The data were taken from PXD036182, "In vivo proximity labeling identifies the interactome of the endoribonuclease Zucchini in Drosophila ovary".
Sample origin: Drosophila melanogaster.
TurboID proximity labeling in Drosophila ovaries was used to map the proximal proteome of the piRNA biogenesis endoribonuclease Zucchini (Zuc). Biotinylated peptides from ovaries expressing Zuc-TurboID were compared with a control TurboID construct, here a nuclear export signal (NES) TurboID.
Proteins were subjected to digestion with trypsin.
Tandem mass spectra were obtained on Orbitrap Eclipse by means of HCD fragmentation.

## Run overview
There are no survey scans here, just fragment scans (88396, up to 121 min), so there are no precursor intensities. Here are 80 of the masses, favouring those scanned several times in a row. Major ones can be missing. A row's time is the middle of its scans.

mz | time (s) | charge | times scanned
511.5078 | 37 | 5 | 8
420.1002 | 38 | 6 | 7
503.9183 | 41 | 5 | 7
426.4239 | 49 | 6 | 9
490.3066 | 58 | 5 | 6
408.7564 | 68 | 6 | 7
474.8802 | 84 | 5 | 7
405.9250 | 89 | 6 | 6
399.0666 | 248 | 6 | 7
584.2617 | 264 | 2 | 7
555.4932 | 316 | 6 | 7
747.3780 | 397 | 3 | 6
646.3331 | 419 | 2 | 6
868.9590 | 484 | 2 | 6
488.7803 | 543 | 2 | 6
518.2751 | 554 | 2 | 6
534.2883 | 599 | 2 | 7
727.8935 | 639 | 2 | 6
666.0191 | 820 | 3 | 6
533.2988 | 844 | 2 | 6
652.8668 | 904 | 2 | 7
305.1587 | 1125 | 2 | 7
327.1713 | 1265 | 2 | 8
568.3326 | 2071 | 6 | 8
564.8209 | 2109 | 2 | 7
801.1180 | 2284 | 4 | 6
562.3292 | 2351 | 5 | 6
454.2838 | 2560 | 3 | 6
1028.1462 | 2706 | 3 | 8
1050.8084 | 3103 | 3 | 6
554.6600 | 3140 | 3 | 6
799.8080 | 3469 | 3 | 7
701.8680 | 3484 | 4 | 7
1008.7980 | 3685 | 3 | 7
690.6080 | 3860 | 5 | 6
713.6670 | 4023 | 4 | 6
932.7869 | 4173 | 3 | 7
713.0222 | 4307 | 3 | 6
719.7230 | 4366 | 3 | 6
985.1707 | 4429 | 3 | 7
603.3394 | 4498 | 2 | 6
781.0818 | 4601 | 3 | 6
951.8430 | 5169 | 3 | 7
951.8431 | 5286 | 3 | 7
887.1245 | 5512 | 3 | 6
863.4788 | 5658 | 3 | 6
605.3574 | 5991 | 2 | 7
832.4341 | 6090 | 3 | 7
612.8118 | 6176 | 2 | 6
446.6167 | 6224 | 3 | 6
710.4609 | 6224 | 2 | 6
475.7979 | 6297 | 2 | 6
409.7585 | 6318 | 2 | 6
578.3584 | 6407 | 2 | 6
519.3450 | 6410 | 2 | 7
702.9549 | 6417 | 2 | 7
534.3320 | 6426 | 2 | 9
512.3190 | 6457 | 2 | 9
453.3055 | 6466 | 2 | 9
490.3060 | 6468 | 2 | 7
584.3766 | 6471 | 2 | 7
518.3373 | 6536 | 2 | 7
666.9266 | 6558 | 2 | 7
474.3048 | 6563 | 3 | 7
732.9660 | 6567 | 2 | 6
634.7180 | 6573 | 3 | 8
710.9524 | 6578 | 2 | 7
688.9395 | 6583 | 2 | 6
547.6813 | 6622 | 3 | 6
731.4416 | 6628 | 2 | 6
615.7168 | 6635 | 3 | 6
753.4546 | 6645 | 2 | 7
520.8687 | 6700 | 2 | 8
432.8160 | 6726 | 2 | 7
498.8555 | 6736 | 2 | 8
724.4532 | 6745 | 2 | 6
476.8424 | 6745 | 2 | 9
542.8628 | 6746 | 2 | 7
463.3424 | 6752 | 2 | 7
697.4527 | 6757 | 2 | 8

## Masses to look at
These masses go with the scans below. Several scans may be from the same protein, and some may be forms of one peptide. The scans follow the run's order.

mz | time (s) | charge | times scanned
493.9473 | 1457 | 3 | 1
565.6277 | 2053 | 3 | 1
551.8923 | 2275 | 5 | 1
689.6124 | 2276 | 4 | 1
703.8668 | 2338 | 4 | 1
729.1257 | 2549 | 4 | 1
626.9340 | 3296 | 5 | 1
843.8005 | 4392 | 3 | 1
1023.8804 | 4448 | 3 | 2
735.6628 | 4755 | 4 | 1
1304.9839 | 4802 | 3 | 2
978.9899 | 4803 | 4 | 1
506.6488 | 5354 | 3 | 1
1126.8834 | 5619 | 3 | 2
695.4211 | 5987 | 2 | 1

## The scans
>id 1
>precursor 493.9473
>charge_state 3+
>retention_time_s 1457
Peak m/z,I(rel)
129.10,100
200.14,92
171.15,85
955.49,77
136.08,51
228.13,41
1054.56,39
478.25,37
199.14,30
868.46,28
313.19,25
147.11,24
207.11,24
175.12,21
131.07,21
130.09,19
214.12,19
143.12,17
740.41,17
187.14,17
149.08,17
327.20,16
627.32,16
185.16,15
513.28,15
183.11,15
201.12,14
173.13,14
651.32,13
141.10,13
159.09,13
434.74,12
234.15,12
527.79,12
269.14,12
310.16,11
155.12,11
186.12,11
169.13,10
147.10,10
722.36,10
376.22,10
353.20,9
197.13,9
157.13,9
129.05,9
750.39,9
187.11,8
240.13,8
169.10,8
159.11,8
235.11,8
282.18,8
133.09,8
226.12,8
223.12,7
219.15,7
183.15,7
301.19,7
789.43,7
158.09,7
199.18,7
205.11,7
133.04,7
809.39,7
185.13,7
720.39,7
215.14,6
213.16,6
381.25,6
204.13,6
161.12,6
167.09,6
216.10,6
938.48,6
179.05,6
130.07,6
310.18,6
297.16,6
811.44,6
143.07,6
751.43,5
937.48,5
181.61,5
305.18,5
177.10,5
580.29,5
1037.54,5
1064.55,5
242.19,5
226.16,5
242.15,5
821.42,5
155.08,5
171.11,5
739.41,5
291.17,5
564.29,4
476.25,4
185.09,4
Peak labels:
147.11  y1 +K
234.15  y2 +S
305.18  y3 +A
376.22  y4 +A
513.28  y5 +H
627.32  y6 +N
740.41  y7 +L
811.44  y8 +A
868.46  y9 +G
434.74  y9++
955.49  y10 +S
478.25  y10++
1054.56  y11 +V
527.79  y11++
199.14  b2 +VV
313.19  b3 +N
129.10  y1-H2O
130.09  y1-NH3
937.48  y10-H2O
938.48  y10-NH3
1037.54  y11-NH3
171.15  a2
216.10  internal SGA
242.15  internal GAL
327.20  internal VNI
Candidate sequences:
1. VVNIVSGALNHAASK (0.99)

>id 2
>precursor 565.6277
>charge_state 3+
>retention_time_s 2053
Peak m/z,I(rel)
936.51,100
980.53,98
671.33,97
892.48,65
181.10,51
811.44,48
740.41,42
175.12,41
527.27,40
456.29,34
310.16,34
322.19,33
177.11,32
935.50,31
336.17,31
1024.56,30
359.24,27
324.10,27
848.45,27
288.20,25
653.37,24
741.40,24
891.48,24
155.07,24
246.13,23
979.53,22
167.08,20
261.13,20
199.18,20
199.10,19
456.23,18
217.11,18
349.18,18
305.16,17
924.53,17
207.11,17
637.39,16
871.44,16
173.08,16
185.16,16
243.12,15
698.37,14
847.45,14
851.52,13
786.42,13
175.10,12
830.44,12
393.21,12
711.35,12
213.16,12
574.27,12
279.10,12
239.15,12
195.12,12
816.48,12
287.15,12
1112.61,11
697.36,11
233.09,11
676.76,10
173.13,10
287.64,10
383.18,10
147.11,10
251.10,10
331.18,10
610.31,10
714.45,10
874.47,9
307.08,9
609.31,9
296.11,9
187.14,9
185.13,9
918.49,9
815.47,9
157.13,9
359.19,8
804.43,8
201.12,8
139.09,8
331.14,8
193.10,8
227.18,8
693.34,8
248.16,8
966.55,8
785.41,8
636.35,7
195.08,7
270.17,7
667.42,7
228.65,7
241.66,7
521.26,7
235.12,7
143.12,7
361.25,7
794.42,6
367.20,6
Peak labels:
175.12  y1 +R
322.19  y2 +F
574.27  y4 +HD
287.64  y4++
671.33  y5 +P
336.17  y5++
871.44  y7 +SI
456.23  b2 +TK[Biotin]
527.27  b3 +A
711.35  b5 +PS
1024.56  b8 +ISI
305.16  y2-NH3
693.34  b5-H2O
Candidate sequences:
1. TK[Biotin]APSISIPHDFR (0.85)

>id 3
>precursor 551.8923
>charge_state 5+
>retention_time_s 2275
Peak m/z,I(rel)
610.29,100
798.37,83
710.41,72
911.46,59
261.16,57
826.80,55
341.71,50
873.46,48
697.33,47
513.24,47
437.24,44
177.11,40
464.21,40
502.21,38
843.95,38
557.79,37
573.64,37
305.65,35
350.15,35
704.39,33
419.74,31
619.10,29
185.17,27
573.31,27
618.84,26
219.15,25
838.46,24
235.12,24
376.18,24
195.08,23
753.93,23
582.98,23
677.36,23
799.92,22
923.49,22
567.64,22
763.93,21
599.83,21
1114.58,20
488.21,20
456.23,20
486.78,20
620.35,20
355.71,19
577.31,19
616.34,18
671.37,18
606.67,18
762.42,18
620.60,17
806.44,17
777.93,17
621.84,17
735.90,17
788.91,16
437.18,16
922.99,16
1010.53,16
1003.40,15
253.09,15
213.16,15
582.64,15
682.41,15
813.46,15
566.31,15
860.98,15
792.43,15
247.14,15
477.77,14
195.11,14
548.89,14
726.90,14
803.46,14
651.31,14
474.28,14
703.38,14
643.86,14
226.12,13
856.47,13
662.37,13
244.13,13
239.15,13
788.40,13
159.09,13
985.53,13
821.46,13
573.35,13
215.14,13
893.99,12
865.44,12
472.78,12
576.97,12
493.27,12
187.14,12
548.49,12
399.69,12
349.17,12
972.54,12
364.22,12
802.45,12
Peak labels:
261.16  y2 +NK
376.18  y3 +D
513.24  y4 +H
610.29  y5 +P
305.65  y5++
697.33  y6 +S
349.17  y6++
798.37  y7 +T
399.69  y7++
911.46  y8 +L
456.23  y8++
1010.53  y9 +V
474.28  b4
573.35  b5 +V
710.41  b6 +H
355.71  b6++
419.74  b7++ +Q
985.53  b8 +F
493.27  b8++
1114.58  b9 +E
557.79  b9++
621.84  b10++ +K
671.37  b11++ +V
735.90  b12++ +E
799.92  b13++ +Q
873.46  b14++ +F
582.64  b14+++
922.99  b15++ +V
244.13  y2-NH3
662.37  b11-H2O++
548.49  parent-NH3^5
185.17  internal VL-CO
187.14  internal LT-CO
213.16  internal VL
215.14  internal LT
219.15  internal FV-CO
235.12  internal PH
247.14  internal FV
253.09  internal HD
350.15  internal PHD
582.98  b14+++ isotope
923.49  b15++ isotope
Candidate sequences:
1. GIFRVHQFEKVEQFVLTSPHDNK (0.99)

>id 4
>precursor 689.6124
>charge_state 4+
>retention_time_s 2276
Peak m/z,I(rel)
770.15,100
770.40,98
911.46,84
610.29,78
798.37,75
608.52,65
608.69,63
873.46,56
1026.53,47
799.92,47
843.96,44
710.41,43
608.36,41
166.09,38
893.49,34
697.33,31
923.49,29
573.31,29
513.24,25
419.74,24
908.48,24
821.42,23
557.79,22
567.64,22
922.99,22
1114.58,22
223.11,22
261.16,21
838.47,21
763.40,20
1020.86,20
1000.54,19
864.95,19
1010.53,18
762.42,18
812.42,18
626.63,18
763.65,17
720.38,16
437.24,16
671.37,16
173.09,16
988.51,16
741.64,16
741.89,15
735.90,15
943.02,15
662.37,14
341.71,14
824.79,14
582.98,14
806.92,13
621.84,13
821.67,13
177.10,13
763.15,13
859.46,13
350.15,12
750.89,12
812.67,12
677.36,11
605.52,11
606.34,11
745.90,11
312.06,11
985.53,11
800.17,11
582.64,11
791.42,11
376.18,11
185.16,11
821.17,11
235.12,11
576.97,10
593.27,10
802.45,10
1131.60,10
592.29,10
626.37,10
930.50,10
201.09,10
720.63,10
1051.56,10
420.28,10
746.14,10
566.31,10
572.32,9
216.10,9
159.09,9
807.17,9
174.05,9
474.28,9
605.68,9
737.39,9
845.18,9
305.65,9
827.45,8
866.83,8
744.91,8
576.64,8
The same neutral mass as scan 3, at another charge and at about the same time. Recurring here: that scan's y3, y4, y5, y5++, y6, y7, y8 and y9.
Peak labels:
261.16  y2 +NK
376.18  y3 +D
513.24  y4 +H
610.29  y5 +P
305.65  y5++
697.33  y6 +S
798.37  y7 +T
911.46  y8 +L
1010.53  y9 +V
474.28  b4
710.41  b6 +VH
838.47  b7 +Q
419.74  b7++
985.53  b8 +F
1114.58  b9 +E
557.79  b9++
621.84  b10++ +K
671.37  b11++ +V
735.90  b12++ +E
799.92  b13++ +Q
873.46  b14++ +F
582.64  b14+++
922.99  b15++ +V
592.29  y5-H2O
593.27  y5-NH3
812.42  y14-H2O++
662.37  b11-H2O++
791.42  b13-NH3++
864.95  b14-NH3++
350.15  internal PHD
582.98  b14+++ isotope
923.49  b15++ isotope
Candidate sequences:
1. GIFRVHQFEKVEQFVLTSPHDNK (0.99)

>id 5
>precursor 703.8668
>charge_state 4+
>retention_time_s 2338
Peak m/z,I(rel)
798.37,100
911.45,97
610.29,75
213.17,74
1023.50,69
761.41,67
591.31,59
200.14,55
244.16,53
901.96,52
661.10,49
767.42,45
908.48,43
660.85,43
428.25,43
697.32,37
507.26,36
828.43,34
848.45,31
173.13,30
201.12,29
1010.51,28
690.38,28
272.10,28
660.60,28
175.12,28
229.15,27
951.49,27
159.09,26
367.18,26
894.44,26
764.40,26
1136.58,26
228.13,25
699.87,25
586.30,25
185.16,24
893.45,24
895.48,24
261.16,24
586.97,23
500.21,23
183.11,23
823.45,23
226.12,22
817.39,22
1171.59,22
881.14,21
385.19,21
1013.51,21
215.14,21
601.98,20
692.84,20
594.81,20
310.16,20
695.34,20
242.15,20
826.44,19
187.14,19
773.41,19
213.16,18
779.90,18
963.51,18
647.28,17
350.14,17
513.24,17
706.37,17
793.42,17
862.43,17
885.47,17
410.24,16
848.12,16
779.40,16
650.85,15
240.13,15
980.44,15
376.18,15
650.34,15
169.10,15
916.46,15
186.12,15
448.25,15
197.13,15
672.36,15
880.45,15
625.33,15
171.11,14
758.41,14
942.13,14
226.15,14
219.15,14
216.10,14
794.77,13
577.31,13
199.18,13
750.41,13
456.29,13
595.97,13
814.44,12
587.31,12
Peak labels:
261.16  y2 +NK
376.18  y3 +D
513.24  y4 +H
610.29  y5 +P
697.32  y6 +S
798.37  y7 +T
911.45  y8 +L
1010.51  y9 +V
1023.50  y17++
171.11  b2 +GI
767.42  b6
895.48  b7 +Q
448.25  b7++
1171.59  b9 +FE
586.30  b9++
650.34  b10++ +K
699.87  b11++ +V
764.40  b12++ +E
828.43  b13++ +Q
901.96  b14++ +F
951.49  b15++ +V
672.36  b16+++ +L
893.45  y8-H2O
750.41  b6-NH3
350.14  internal PHD
650.85  b10++ isotope
Candidate sequences:
1. GIFRVH[Carbamidomethyl]QFEKVEQFVLTSPHDNK (0.40)
2. [Carbamidomethyl]-GIFRVHQFEKVEQFVLTSPHDNK (0.15)
These differ only in where the modification sits.

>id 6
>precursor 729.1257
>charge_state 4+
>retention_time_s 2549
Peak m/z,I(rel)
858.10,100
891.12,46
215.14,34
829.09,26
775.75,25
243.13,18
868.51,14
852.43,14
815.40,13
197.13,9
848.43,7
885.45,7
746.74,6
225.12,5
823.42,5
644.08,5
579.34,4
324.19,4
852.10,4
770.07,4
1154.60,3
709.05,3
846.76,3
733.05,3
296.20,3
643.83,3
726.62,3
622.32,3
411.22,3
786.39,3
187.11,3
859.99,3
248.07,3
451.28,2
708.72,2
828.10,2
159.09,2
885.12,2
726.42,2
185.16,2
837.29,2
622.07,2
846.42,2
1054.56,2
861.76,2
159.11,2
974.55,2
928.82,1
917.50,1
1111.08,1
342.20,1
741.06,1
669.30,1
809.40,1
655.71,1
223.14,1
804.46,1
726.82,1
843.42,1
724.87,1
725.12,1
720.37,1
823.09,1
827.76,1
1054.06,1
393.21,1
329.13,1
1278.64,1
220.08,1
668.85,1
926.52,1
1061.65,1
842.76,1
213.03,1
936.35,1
Peak labels:
1061.65  y9
868.51  y14++
579.34  y14+++
708.72  y17+++ +C[Carbamidomethyl]LD
746.74  y18+++ +N
775.75  y19+++ +S
829.09  y20+++ +C[Carbamidomethyl]
858.10  y21+++ +S
643.83  y21++++
891.12  y22+++ +V
928.82  y23+++ +L
243.13  b2 +EL
342.20  b3 +V
827.76  b20+++
846.76  b21+++ +G
859.99  y14-NH3++
917.50  y15-NH3++
1054.06  y17-NH3++
1111.08  y18-NH3++
1154.60  y19-NH3++
225.12  b2-H2O
324.19  b3-H2O
411.22  b4-H2O
215.14  a2
724.87  parent-NH3++++
159.11  internal VS-CO
187.11  internal VS
220.08  internal SC[Carbamidomethyl]-CO
248.07  internal SC[Carbamidomethyl]
644.08  y21++++ isotope
709.05  y17+++ isotope
725.12  parent-NH3++++ isotope
828.10  b20+++ isotope
1054.56  y17-NH3++ isotope
Candidate sequences:
1. ELVSC[Carbamidomethyl]SNC[Carbamidomethyl]LDYQARRLLVRFGQTK (0.90)

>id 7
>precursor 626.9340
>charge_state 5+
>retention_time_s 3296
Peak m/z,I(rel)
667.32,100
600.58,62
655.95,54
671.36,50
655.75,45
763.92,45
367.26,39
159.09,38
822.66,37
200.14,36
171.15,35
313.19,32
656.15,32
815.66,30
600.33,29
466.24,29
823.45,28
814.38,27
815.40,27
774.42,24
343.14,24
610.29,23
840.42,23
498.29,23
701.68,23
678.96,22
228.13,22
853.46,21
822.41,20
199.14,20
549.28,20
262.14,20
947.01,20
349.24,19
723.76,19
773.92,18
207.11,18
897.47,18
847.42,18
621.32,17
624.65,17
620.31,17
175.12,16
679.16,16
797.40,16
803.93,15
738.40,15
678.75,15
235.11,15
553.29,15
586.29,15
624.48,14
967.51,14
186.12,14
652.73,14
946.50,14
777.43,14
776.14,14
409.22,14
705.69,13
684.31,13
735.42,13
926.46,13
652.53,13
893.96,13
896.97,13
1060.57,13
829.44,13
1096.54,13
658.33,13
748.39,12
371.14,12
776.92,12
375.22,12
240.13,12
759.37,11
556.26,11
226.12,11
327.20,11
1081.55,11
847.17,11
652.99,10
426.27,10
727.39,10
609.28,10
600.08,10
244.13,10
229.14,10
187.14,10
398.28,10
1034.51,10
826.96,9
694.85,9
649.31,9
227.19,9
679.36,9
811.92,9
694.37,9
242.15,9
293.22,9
Peak labels:
175.12  y1 +R
409.22  y3 +AY
466.24  y4 +G
610.29  y6 +GS
667.32  y7 +G
814.38  y8 +F
840.42  y24+++
199.14  b2 +VV
313.19  b3 +N
426.27  b4 +I
649.31  y7-H2O
171.15  a2
398.28  a4
159.09  imm(W)
Candidate sequences:
1. VVNIVSGALNHAASKKLDLEAWFGGSGAYR (0.90)
Probably co-isolated: TKPFMSFIQLQM[Oxidation]FSR (3+, m/z 626.32): b3 327.20, y4 556.26, y5 684.31, y6 797.40

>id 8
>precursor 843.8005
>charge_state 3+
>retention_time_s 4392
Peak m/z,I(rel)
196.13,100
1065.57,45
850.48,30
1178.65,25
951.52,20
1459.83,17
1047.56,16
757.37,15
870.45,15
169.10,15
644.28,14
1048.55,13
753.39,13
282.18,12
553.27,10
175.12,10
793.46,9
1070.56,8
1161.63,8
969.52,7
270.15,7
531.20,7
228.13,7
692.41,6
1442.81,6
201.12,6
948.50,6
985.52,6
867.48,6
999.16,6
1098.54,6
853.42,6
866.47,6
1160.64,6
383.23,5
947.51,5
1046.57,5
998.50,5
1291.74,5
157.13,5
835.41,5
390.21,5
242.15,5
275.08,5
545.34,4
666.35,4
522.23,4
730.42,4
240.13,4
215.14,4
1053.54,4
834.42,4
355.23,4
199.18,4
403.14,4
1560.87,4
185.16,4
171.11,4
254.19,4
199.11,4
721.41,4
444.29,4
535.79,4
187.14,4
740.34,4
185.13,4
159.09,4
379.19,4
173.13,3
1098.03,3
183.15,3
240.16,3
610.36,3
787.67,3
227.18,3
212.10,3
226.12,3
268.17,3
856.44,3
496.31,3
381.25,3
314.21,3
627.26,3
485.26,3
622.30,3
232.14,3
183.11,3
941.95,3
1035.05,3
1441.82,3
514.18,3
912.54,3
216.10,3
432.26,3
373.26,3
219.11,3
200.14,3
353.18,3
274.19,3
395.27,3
Peak labels:
175.12  y1 +R
274.19  y2 +V
373.26  y3 +V
444.29  y4 +A
545.34  y5 +T
692.41  y6 +F
793.46  y7 +T
850.48  y8 +G
951.52  y9 +T
1065.57  y10 +N
1178.65  y11 +L
1291.74  y12 +I
1459.83  y14 +PA
730.42  y14++
1560.87  y15 +T
275.08  b2 +NC[Carbamidomethyl]
403.14  b3 +Q
531.20  b4 +Q
644.28  b5 +L
757.37  b6 +L
870.45  b7 +L
969.52  b8 +V
1070.56  b9 +T
1047.56  y10-H2O
1048.55  y10-NH3
1160.64  y11-H2O
1161.63  y11-NH3
1441.82  y14-H2O
1442.81  y14-NH3
721.41  y14-H2O++
514.18  b4-NH3
627.26  b5-NH3
740.34  b6-NH3
853.42  b7-NH3
1053.54  b9-NH3
157.13  internal AI-CO
169.10  internal PA
171.11  internal AV
173.13  internal VT-CO
183.11  internal VT-H2O
185.13  internal AI
199.11  internal TP
199.18  internal LL-CO
200.14  internal LN-CO
201.12  internal VT
216.10  internal NT
227.18  internal LL
228.13  internal LN
242.15  internal QL
270.15  internal TPA
282.18  internal PAI
314.21  internal LVT
355.23  internal QLL
383.23  internal TPAI
395.27  internal PAIL
610.36  internal PAILNT
Candidate sequences:
1. NC[Carbamidomethyl]QQLLLVTPAILNTGTFTAVVR (0.99)

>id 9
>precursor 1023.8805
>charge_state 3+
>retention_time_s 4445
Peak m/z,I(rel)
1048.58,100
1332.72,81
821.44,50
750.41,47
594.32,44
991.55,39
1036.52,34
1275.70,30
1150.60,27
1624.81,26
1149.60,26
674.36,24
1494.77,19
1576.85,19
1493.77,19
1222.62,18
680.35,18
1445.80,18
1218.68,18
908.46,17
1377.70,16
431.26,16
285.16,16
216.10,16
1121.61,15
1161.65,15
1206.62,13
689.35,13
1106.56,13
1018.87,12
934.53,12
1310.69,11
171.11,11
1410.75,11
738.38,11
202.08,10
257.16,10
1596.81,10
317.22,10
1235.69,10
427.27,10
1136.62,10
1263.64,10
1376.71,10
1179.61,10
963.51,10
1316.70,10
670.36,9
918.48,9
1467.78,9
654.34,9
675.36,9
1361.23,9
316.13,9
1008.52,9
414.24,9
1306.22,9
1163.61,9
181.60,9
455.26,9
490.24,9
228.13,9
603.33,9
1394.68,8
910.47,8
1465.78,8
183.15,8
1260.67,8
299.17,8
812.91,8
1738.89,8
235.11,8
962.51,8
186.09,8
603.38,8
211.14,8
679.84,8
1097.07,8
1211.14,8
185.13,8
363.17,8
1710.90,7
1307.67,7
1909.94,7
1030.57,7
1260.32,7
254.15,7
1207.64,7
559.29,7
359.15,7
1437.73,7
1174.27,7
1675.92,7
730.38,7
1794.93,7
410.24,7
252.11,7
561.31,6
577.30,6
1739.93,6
Peak labels:
317.22  y3 +GLK
431.26  y4 +N
594.32  y5 +Y
750.41  y7 +GV
934.53  y9 +LA
991.55  y10 +G
1048.58  y11 +G
1161.65  y12 +I
1218.68  y13 +G
1275.70  y14 +G
1332.72  y15 +G
1445.80  y16 +I
1576.85  y17 +M
1675.92  y18 +V
490.24  b4
603.33  b5 +L
674.36  b6 +A
821.44  b7 +F
908.46  b8 +S
1036.52  b9 +Q
1149.60  b10 +I
1206.62  b11 +G
1307.67  b12 +T
654.34  b12++
1394.68  b13 +S
1493.77  b14 +V
1624.81  b15 +M
812.91  b15++
1794.93  b17 +IG
414.24  y4-NH3
577.30  y5-NH3
1376.71  b13-H2O
689.35  b13-NH3++
738.38  b14-H2O++
1008.52  a9
1121.61  a10
1465.78  a14
1596.81  a15
171.11  internal IG
185.13  internal LA
216.10  internal SQ
228.13  internal IGG
235.11  internal FS
285.16  internal NGL
299.17  internal QIG
363.17  internal FSQ
1150.60  b10 isotope
1494.77  b14 isotope
Candidate sequences:
1. GRFELAFSQIGTSVMIGGGIGGLAGVYNGLK (0.99)

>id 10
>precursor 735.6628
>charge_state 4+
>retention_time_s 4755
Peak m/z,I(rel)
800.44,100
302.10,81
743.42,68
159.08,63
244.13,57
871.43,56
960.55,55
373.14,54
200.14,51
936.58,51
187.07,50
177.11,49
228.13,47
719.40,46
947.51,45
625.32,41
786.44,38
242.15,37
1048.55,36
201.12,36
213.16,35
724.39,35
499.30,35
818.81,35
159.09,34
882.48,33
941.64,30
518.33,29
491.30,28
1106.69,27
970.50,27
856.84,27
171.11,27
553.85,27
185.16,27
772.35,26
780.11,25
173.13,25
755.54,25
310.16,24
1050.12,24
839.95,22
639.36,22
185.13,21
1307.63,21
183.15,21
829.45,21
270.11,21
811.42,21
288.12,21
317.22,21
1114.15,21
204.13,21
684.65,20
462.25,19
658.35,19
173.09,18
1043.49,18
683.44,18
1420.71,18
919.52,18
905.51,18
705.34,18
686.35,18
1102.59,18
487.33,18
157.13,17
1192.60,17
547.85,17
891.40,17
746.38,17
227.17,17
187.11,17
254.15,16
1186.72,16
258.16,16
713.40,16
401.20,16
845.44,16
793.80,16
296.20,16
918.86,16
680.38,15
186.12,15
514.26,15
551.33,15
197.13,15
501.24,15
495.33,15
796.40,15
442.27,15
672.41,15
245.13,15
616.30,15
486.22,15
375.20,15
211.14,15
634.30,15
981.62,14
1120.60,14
Peak labels:
204.13  y2 +GK
317.22  y3 +L
487.33  y5 +GI
672.41  y7 +NA
786.44  y8 +N
1050.12  y20++
1114.15  y21++ +Q
818.81  y23+++ +VQ
187.07  b2 +DA
302.10  b3 +D
373.14  b4 +A
486.22  b5 +I
186.12  y2-H2O
187.11  y2-NH3
159.08  a2
Candidate sequences:
1. DADAIVQQTLAKFGRIDVLVNNAGILGK (0.90)

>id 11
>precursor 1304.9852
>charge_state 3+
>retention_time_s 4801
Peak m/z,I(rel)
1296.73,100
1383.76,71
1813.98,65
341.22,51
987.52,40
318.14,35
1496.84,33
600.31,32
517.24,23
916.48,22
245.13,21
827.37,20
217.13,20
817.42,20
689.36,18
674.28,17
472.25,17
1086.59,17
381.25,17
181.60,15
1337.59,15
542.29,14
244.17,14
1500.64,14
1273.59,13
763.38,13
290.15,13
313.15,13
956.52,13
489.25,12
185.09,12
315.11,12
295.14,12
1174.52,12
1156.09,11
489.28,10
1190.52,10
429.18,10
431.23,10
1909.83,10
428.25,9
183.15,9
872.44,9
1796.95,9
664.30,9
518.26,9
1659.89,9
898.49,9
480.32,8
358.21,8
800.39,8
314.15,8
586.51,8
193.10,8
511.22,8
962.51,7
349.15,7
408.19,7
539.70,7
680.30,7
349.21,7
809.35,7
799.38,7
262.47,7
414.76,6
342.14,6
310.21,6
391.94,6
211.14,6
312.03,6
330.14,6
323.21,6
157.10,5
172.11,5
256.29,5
Peak labels:
244.17  y2 +PK
341.22  y3 +P
428.25  y4 +S
542.29  y5 +N
689.36  y6 +F
817.42  y7 +Q
916.48  y8 +V
987.52  y9 +A
1086.59  y10 +V
1296.73  y12 +PL
1383.76  y13 +S
1496.84  y14 +L
1659.89  y15 +Y
1813.98  y17 +PG
408.19  b3 +YFP
680.30  b6 +SQG
827.37  b7 +F
1174.52  b10 +PSY
1337.59  b11 +Y
1500.64  b12 +Y
323.21  y3-H2O
800.39  y7-NH3
1796.95  y17-NH3
962.51  y18-H2O++
809.35  b7-H2O
799.38  a7
157.10  internal PS-CO
183.15  internal PL-CO
185.09  internal PS
211.14  internal PL
217.13  internal FP-CO
245.13  internal FP
295.14  internal PSQ-H2O
310.21  internal PLV
313.15  internal PSQ
318.14  internal PGY
358.21  internal PFL
381.25  internal PLVA
431.23  internal PGYL
472.25  internal PFLN
480.32  internal PLVAV
489.25  internal VQFN
517.24  internal PSQGF
518.26  internal PGYLS
600.31  internal PFLNQ
674.28  internal PSYYY
Candidate sequences:
1. YFPSQGFPSYYYPFLNQPGYLSPLVAVQFNSPPK (0.99)

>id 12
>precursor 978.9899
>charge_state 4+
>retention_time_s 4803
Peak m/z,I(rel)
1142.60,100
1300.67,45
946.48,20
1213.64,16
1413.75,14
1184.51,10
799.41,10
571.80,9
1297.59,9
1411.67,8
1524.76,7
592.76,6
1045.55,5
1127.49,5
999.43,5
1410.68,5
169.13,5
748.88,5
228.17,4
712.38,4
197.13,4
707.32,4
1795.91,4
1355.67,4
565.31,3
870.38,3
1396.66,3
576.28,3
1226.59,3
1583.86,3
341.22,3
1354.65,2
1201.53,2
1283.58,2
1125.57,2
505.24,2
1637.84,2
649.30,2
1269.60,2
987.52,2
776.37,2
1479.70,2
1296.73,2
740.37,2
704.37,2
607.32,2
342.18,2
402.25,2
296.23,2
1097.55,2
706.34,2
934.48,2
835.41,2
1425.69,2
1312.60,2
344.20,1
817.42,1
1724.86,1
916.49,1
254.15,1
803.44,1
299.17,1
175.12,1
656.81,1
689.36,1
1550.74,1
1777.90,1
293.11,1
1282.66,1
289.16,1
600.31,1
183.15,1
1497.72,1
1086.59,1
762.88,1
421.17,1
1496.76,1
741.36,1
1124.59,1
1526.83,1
Same neutral mass as scan 11, in a different charge state and at about the same time. The peaks in common include that scan's y3, y6, y7, y8, y9, y10 and y12.
Peak labels:
341.22  y3 +PPK
689.36  y6 +FNS
817.42  y7 +Q
916.49  y8 +V
987.52  y9 +A
1086.59  y10 +V
1296.73  y12 +PL
799.41  y7-H2O
Candidate sequences:
1. YFPSQGFPSYYYPFLNQPGYLSPLVAVQFNSPPK (0.60)
Probably co-isolated: VKPPFYAMYEQGLISAPVFSFYLNR (3+, m/z 979.84): y1 175.12, b2 228.17, y2 289.16, y3 402.25, y4 565.31, y5 712.38, b7 803.44, b8 934.48, y7 946.48, y8 1045.55, b9 1097.55, y9 1142.60, y10 1213.64, b10 1226.59, y11 1300.67, b11 1354.65, b12 1411.67, y12 1413.75, b13 1524.76, y13 1526.83, y14 1583.86, b14 1637.84, b15 1724.86, b16 1795.91

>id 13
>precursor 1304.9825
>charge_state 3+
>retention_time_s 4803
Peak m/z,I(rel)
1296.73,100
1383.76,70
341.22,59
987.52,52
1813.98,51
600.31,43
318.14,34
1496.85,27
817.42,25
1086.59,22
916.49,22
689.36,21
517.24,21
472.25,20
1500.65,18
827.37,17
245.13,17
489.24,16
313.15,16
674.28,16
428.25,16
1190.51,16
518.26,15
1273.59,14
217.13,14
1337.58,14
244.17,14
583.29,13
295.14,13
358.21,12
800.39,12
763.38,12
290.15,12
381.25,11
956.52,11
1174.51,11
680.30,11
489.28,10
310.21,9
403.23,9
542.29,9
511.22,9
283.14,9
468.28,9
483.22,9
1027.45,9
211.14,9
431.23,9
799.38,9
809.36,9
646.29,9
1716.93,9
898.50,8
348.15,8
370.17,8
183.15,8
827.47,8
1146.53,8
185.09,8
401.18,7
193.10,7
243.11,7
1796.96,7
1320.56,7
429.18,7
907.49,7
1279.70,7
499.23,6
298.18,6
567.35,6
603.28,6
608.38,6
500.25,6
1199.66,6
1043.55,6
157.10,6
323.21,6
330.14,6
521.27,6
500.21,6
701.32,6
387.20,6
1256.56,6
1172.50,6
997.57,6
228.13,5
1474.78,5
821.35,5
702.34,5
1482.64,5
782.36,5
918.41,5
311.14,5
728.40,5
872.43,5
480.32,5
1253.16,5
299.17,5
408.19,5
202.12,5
The same precursor as scan 11 and at about the same time. Shared peaks include that scan's y7, y8, y9, y10, y12, y13, y14 and y17.
Peak labels:
244.17  y2 +PK
341.22  y3 +P
428.25  y4 +S
542.29  y5 +N
689.36  y6 +F
817.42  y7 +Q
916.49  y8 +V
987.52  y9 +A
1086.59  y10 +V
1296.73  y12 +PL
1383.76  y13 +S
1496.85  y14 +L
1716.93  y16 +GY
1813.98  y17 +P
907.49  y17++
311.14  b2 +YF
408.19  b3 +P
680.30  b6 +SQG
827.37  b7 +F
1174.51  b10 +PSY
1337.58  b11 +Y
1500.65  b12 +Y
323.21  y3-H2O
800.39  y7-NH3
1279.70  y12-NH3
1796.96  y17-NH3
809.36  b7-H2O
1320.56  b11-NH3
1482.64  b12-H2O
283.14  a2
799.38  a7
1146.53  a10
157.10  internal PS-CO
183.15  internal PL-CO
185.09  internal PS
211.14  internal PL
217.13  internal FP-CO
228.13  internal LN
243.11  internal NQ
245.13  internal FP
295.14  internal PSQ-H2O
298.18  internal LSP
299.17  internal AVQ
310.21  internal PLV
313.15  internal PSQ
318.14  internal PGY
330.14  internal PSY-H2O
348.15  internal PSY
358.21  internal PFL
370.17  internal PSQG
381.25  internal PLVA
431.23  internal PGYL
472.25  internal PFLN
480.32  internal PLVAV
489.24  internal VQFN
511.22  internal PSYY
517.24  internal PSQGF
518.26  internal PGYLS
521.27  internal YPFL
600.31  internal PFLNQ
608.38  internal PLVAVQ
674.28  internal PSYYY
Candidate sequences:
1. YFPSQGFPSYYYPFLNQPGYLSPLVAVQFNSPPK (0.99)

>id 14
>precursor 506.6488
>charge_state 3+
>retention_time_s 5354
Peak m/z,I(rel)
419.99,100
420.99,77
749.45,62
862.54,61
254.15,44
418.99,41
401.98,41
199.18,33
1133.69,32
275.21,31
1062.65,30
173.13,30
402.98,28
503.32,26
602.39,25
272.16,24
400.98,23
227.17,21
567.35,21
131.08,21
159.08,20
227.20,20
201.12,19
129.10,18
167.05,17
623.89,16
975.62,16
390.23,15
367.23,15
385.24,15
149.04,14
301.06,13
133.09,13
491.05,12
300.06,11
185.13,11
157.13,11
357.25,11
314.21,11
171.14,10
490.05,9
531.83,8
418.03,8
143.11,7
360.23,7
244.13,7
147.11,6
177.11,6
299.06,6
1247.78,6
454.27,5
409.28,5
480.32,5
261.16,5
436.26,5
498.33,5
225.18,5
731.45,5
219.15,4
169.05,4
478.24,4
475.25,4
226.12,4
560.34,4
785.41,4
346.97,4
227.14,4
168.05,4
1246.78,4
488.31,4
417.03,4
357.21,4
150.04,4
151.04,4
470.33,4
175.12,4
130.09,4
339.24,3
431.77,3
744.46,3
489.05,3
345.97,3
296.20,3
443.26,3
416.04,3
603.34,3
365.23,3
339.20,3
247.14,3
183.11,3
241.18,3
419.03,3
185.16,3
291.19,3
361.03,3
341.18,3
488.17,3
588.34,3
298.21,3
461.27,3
Peak labels:
147.11  y1 +K
275.21  y2 +K
390.23  y3 +D
503.32  y4 +L
602.39  y5 +V
749.45  y6 +F
862.54  y7 +I
431.77  y7++
975.62  y8 +I
488.31  y8++
1062.65  y9 +S
531.83  y9++
1133.69  y10 +A
567.35  y10++
1246.78  y11 +L
623.89  y11++
159.08  b2 +AS
272.16  b3 +L
385.24  b4 +L
129.10  y1-H2O
130.09  y1-NH3
731.45  y6-H2O
254.15  b3-H2O
367.23  b4-H2O
131.08  a2
357.25  a4
296.20  internal SLL-H2O
298.21  internal LLA
314.21  internal SLL
357.21  internal LDK
360.23  internal IFV
461.27  internal SIIF
475.25  internal FVLD
1247.78  y11 isotope
Candidate sequences:
1. ASLLASIIFVLDKK (0.99)

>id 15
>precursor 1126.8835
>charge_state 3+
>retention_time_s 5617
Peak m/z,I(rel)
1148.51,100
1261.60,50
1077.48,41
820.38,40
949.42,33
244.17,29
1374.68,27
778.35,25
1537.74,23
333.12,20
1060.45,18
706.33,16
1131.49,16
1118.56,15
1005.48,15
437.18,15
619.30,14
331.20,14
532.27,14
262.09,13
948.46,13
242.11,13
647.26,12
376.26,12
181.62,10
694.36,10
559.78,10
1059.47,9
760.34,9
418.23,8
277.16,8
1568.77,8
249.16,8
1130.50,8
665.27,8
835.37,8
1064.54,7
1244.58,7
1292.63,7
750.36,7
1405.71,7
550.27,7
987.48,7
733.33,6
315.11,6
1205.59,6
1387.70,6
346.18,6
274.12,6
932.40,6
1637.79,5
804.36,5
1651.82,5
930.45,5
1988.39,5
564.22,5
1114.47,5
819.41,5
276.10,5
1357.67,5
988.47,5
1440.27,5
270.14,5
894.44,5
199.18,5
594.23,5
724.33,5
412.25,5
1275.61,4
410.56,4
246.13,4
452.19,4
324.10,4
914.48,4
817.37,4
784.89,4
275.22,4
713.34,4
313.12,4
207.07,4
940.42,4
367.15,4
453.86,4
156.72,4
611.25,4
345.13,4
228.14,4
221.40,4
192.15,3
Peak labels:
244.17  y2 +PK
331.20  y3 +S
418.23  y4 +S
532.27  y5 +N
619.30  y6 +S
706.33  y7 +S
820.38  y8 +N
949.42  y9 +E
1077.48  y10 +Q
1148.51  y11 +A
1261.60  y12 +I
1374.68  y13 +L
1537.74  y14 +Y
262.09  b2 +TC[Carbamidomethyl]
333.12  b3 +A
594.23  b6 +FGG
665.27  b7 +A
778.35  b8 +I
835.37  b9 +G
948.46  b10 +L
1005.48  b11 +G
1118.56  b12 +I
1205.59  b13 +S
1292.63  b14 +S
1405.71  b15 +L
1568.77  b16 +Y
932.40  y9-NH3
1059.47  y10-H2O
1060.45  y10-NH3
1130.50  y11-H2O
1131.49  y11-NH3
1244.58  y12-NH3
315.11  b3-H2O
647.26  b7-H2O
760.34  b8-H2O
817.37  b9-H2O
930.45  b10-H2O
1387.70  b15-H2O
750.36  a8
228.14  internal GLG
246.13  internal C[Carbamidomethyl]L-CO
249.16  internal LY-CO
274.12  internal C[Carbamidomethyl]L
277.16  internal LY
324.10  internal YC[Carbamidomethyl]
437.18  internal LYC[Carbamidomethyl]
550.27  internal LYC[Carbamidomethyl]L
Candidate sequences:
1. TC[Carbamidomethyl]AFGGAIGLGISSLYC[Carbamidomethyl]LYLIAQENSSNSSPK (0.99)

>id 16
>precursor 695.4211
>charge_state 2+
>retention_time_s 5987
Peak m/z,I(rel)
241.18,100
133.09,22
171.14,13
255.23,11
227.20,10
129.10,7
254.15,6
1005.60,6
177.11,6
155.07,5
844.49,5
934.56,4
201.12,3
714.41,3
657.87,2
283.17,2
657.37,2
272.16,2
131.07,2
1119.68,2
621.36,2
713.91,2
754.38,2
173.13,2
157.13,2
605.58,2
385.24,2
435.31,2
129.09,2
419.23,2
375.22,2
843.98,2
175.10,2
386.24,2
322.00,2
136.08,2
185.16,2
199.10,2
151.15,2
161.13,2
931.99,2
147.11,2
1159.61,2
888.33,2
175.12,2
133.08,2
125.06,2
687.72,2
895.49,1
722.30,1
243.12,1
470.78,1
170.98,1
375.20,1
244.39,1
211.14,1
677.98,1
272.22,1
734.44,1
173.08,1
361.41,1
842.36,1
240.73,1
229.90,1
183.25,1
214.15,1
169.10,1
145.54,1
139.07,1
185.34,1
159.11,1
Against scan 14, this peptide measures about 128.10 Da lighter. The peaks in common include that scan's b3, b4 and y1. Moved by the same mass: that scan's y4 to 375.22 (y3 here), y6 to 621.36 (y5 here), y7 to 734.44 (y6 here), y9 to 934.56 (y8 here), y10 to 1005.60 (y9 here).
Peak labels:
147.11  y1 +K
375.22  y3 +LD
621.36  y5 +FV
734.44  y6 +I
934.56  y8 +SI
1005.60  y9 +A
272.16  b3 +ASL
385.24  b4 +L
129.10  y1-H2O
254.15  b3-H2O
Candidate sequences:
1. ASLLASIIFVLDK (0.90)

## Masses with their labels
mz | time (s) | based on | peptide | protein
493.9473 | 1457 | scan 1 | VVNIVSGALNHAASK | SerRS
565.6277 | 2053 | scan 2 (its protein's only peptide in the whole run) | TK[Biotin]APSISIPHDFR | par-6 (rests on one peptide)
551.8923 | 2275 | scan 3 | GIFRVHQFEKVEQFVLTSPHDNK | SerRS
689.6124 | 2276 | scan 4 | GIFRVHQFEKVEQFVLTSPHDNK | SerRS
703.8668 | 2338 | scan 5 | GIFRVH[Carbamidomethyl]QFEKVEQFVLTSPHDNK (only a guess) | SerRS, if the peptide is right
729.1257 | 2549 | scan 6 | ELVSC[Carbamidomethyl]SNC[Carbamidomethyl]LDYQARRLLVRFGQTK | SerRS
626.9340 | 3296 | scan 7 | VVNIVSGALNHAASKKLDLEAWFGGSGAYR | SerRS
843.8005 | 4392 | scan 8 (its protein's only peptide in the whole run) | NC[Carbamidomethyl]QQLLLVTPAILNTGTFTAVVR | E3 ubiquitin-protein ligase (F6M9W0) (rests on one peptide)
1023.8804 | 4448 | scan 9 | GRFELAFSQIGTSVMIGGGIGGLAGVYNGLK | Tim23
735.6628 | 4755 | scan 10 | DADAIVQQTLAKFGRIDVLVNNAGILGK | RH05486p (Q5BII6)
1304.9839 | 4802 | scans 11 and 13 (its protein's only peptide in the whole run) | YFPSQGFPSYYYPFLNQPGYLSPLVAVQFNSPPK | nrv1 (rests on one peptide)
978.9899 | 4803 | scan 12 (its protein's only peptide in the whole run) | YFPSQGFPSYYYPFLNQPGYLSPLVAVQFNSPPK (uncertain) | nrv1, if the peptide is right (rests on one peptide)
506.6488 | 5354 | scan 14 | ASLLASIIFVLDKK | GH25683p (Q9VXG9)
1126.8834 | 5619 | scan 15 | TC[Carbamidomethyl]AFGGAIGLGISSLYC[Carbamidomethyl]LYLIAQENSSNSSPK | Tim23
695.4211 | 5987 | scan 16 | ASLLASIIFVLDK | GH25683p (Q9VXG9)

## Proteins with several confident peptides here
- Scans 1, 3, 4, 6 and 7: 4 peptides of serine--tRNA ligase (SerRS, Q9VQL1). These scans cover residues 315-337 and 362-415 of its 501 residues. Scan 5 may belong here too.
- Scans 9 and 15: 2 peptides of SD19278p (Tim23, Q8MRW1). These scans cover residues 67-97 and 173-204 of its 206 residues.
- Scans 14 and 16: 2 peptides of GH25683p (Dmel\CG4239, Q9VXG9). These scans cover residues 188-201 of its 276 residues.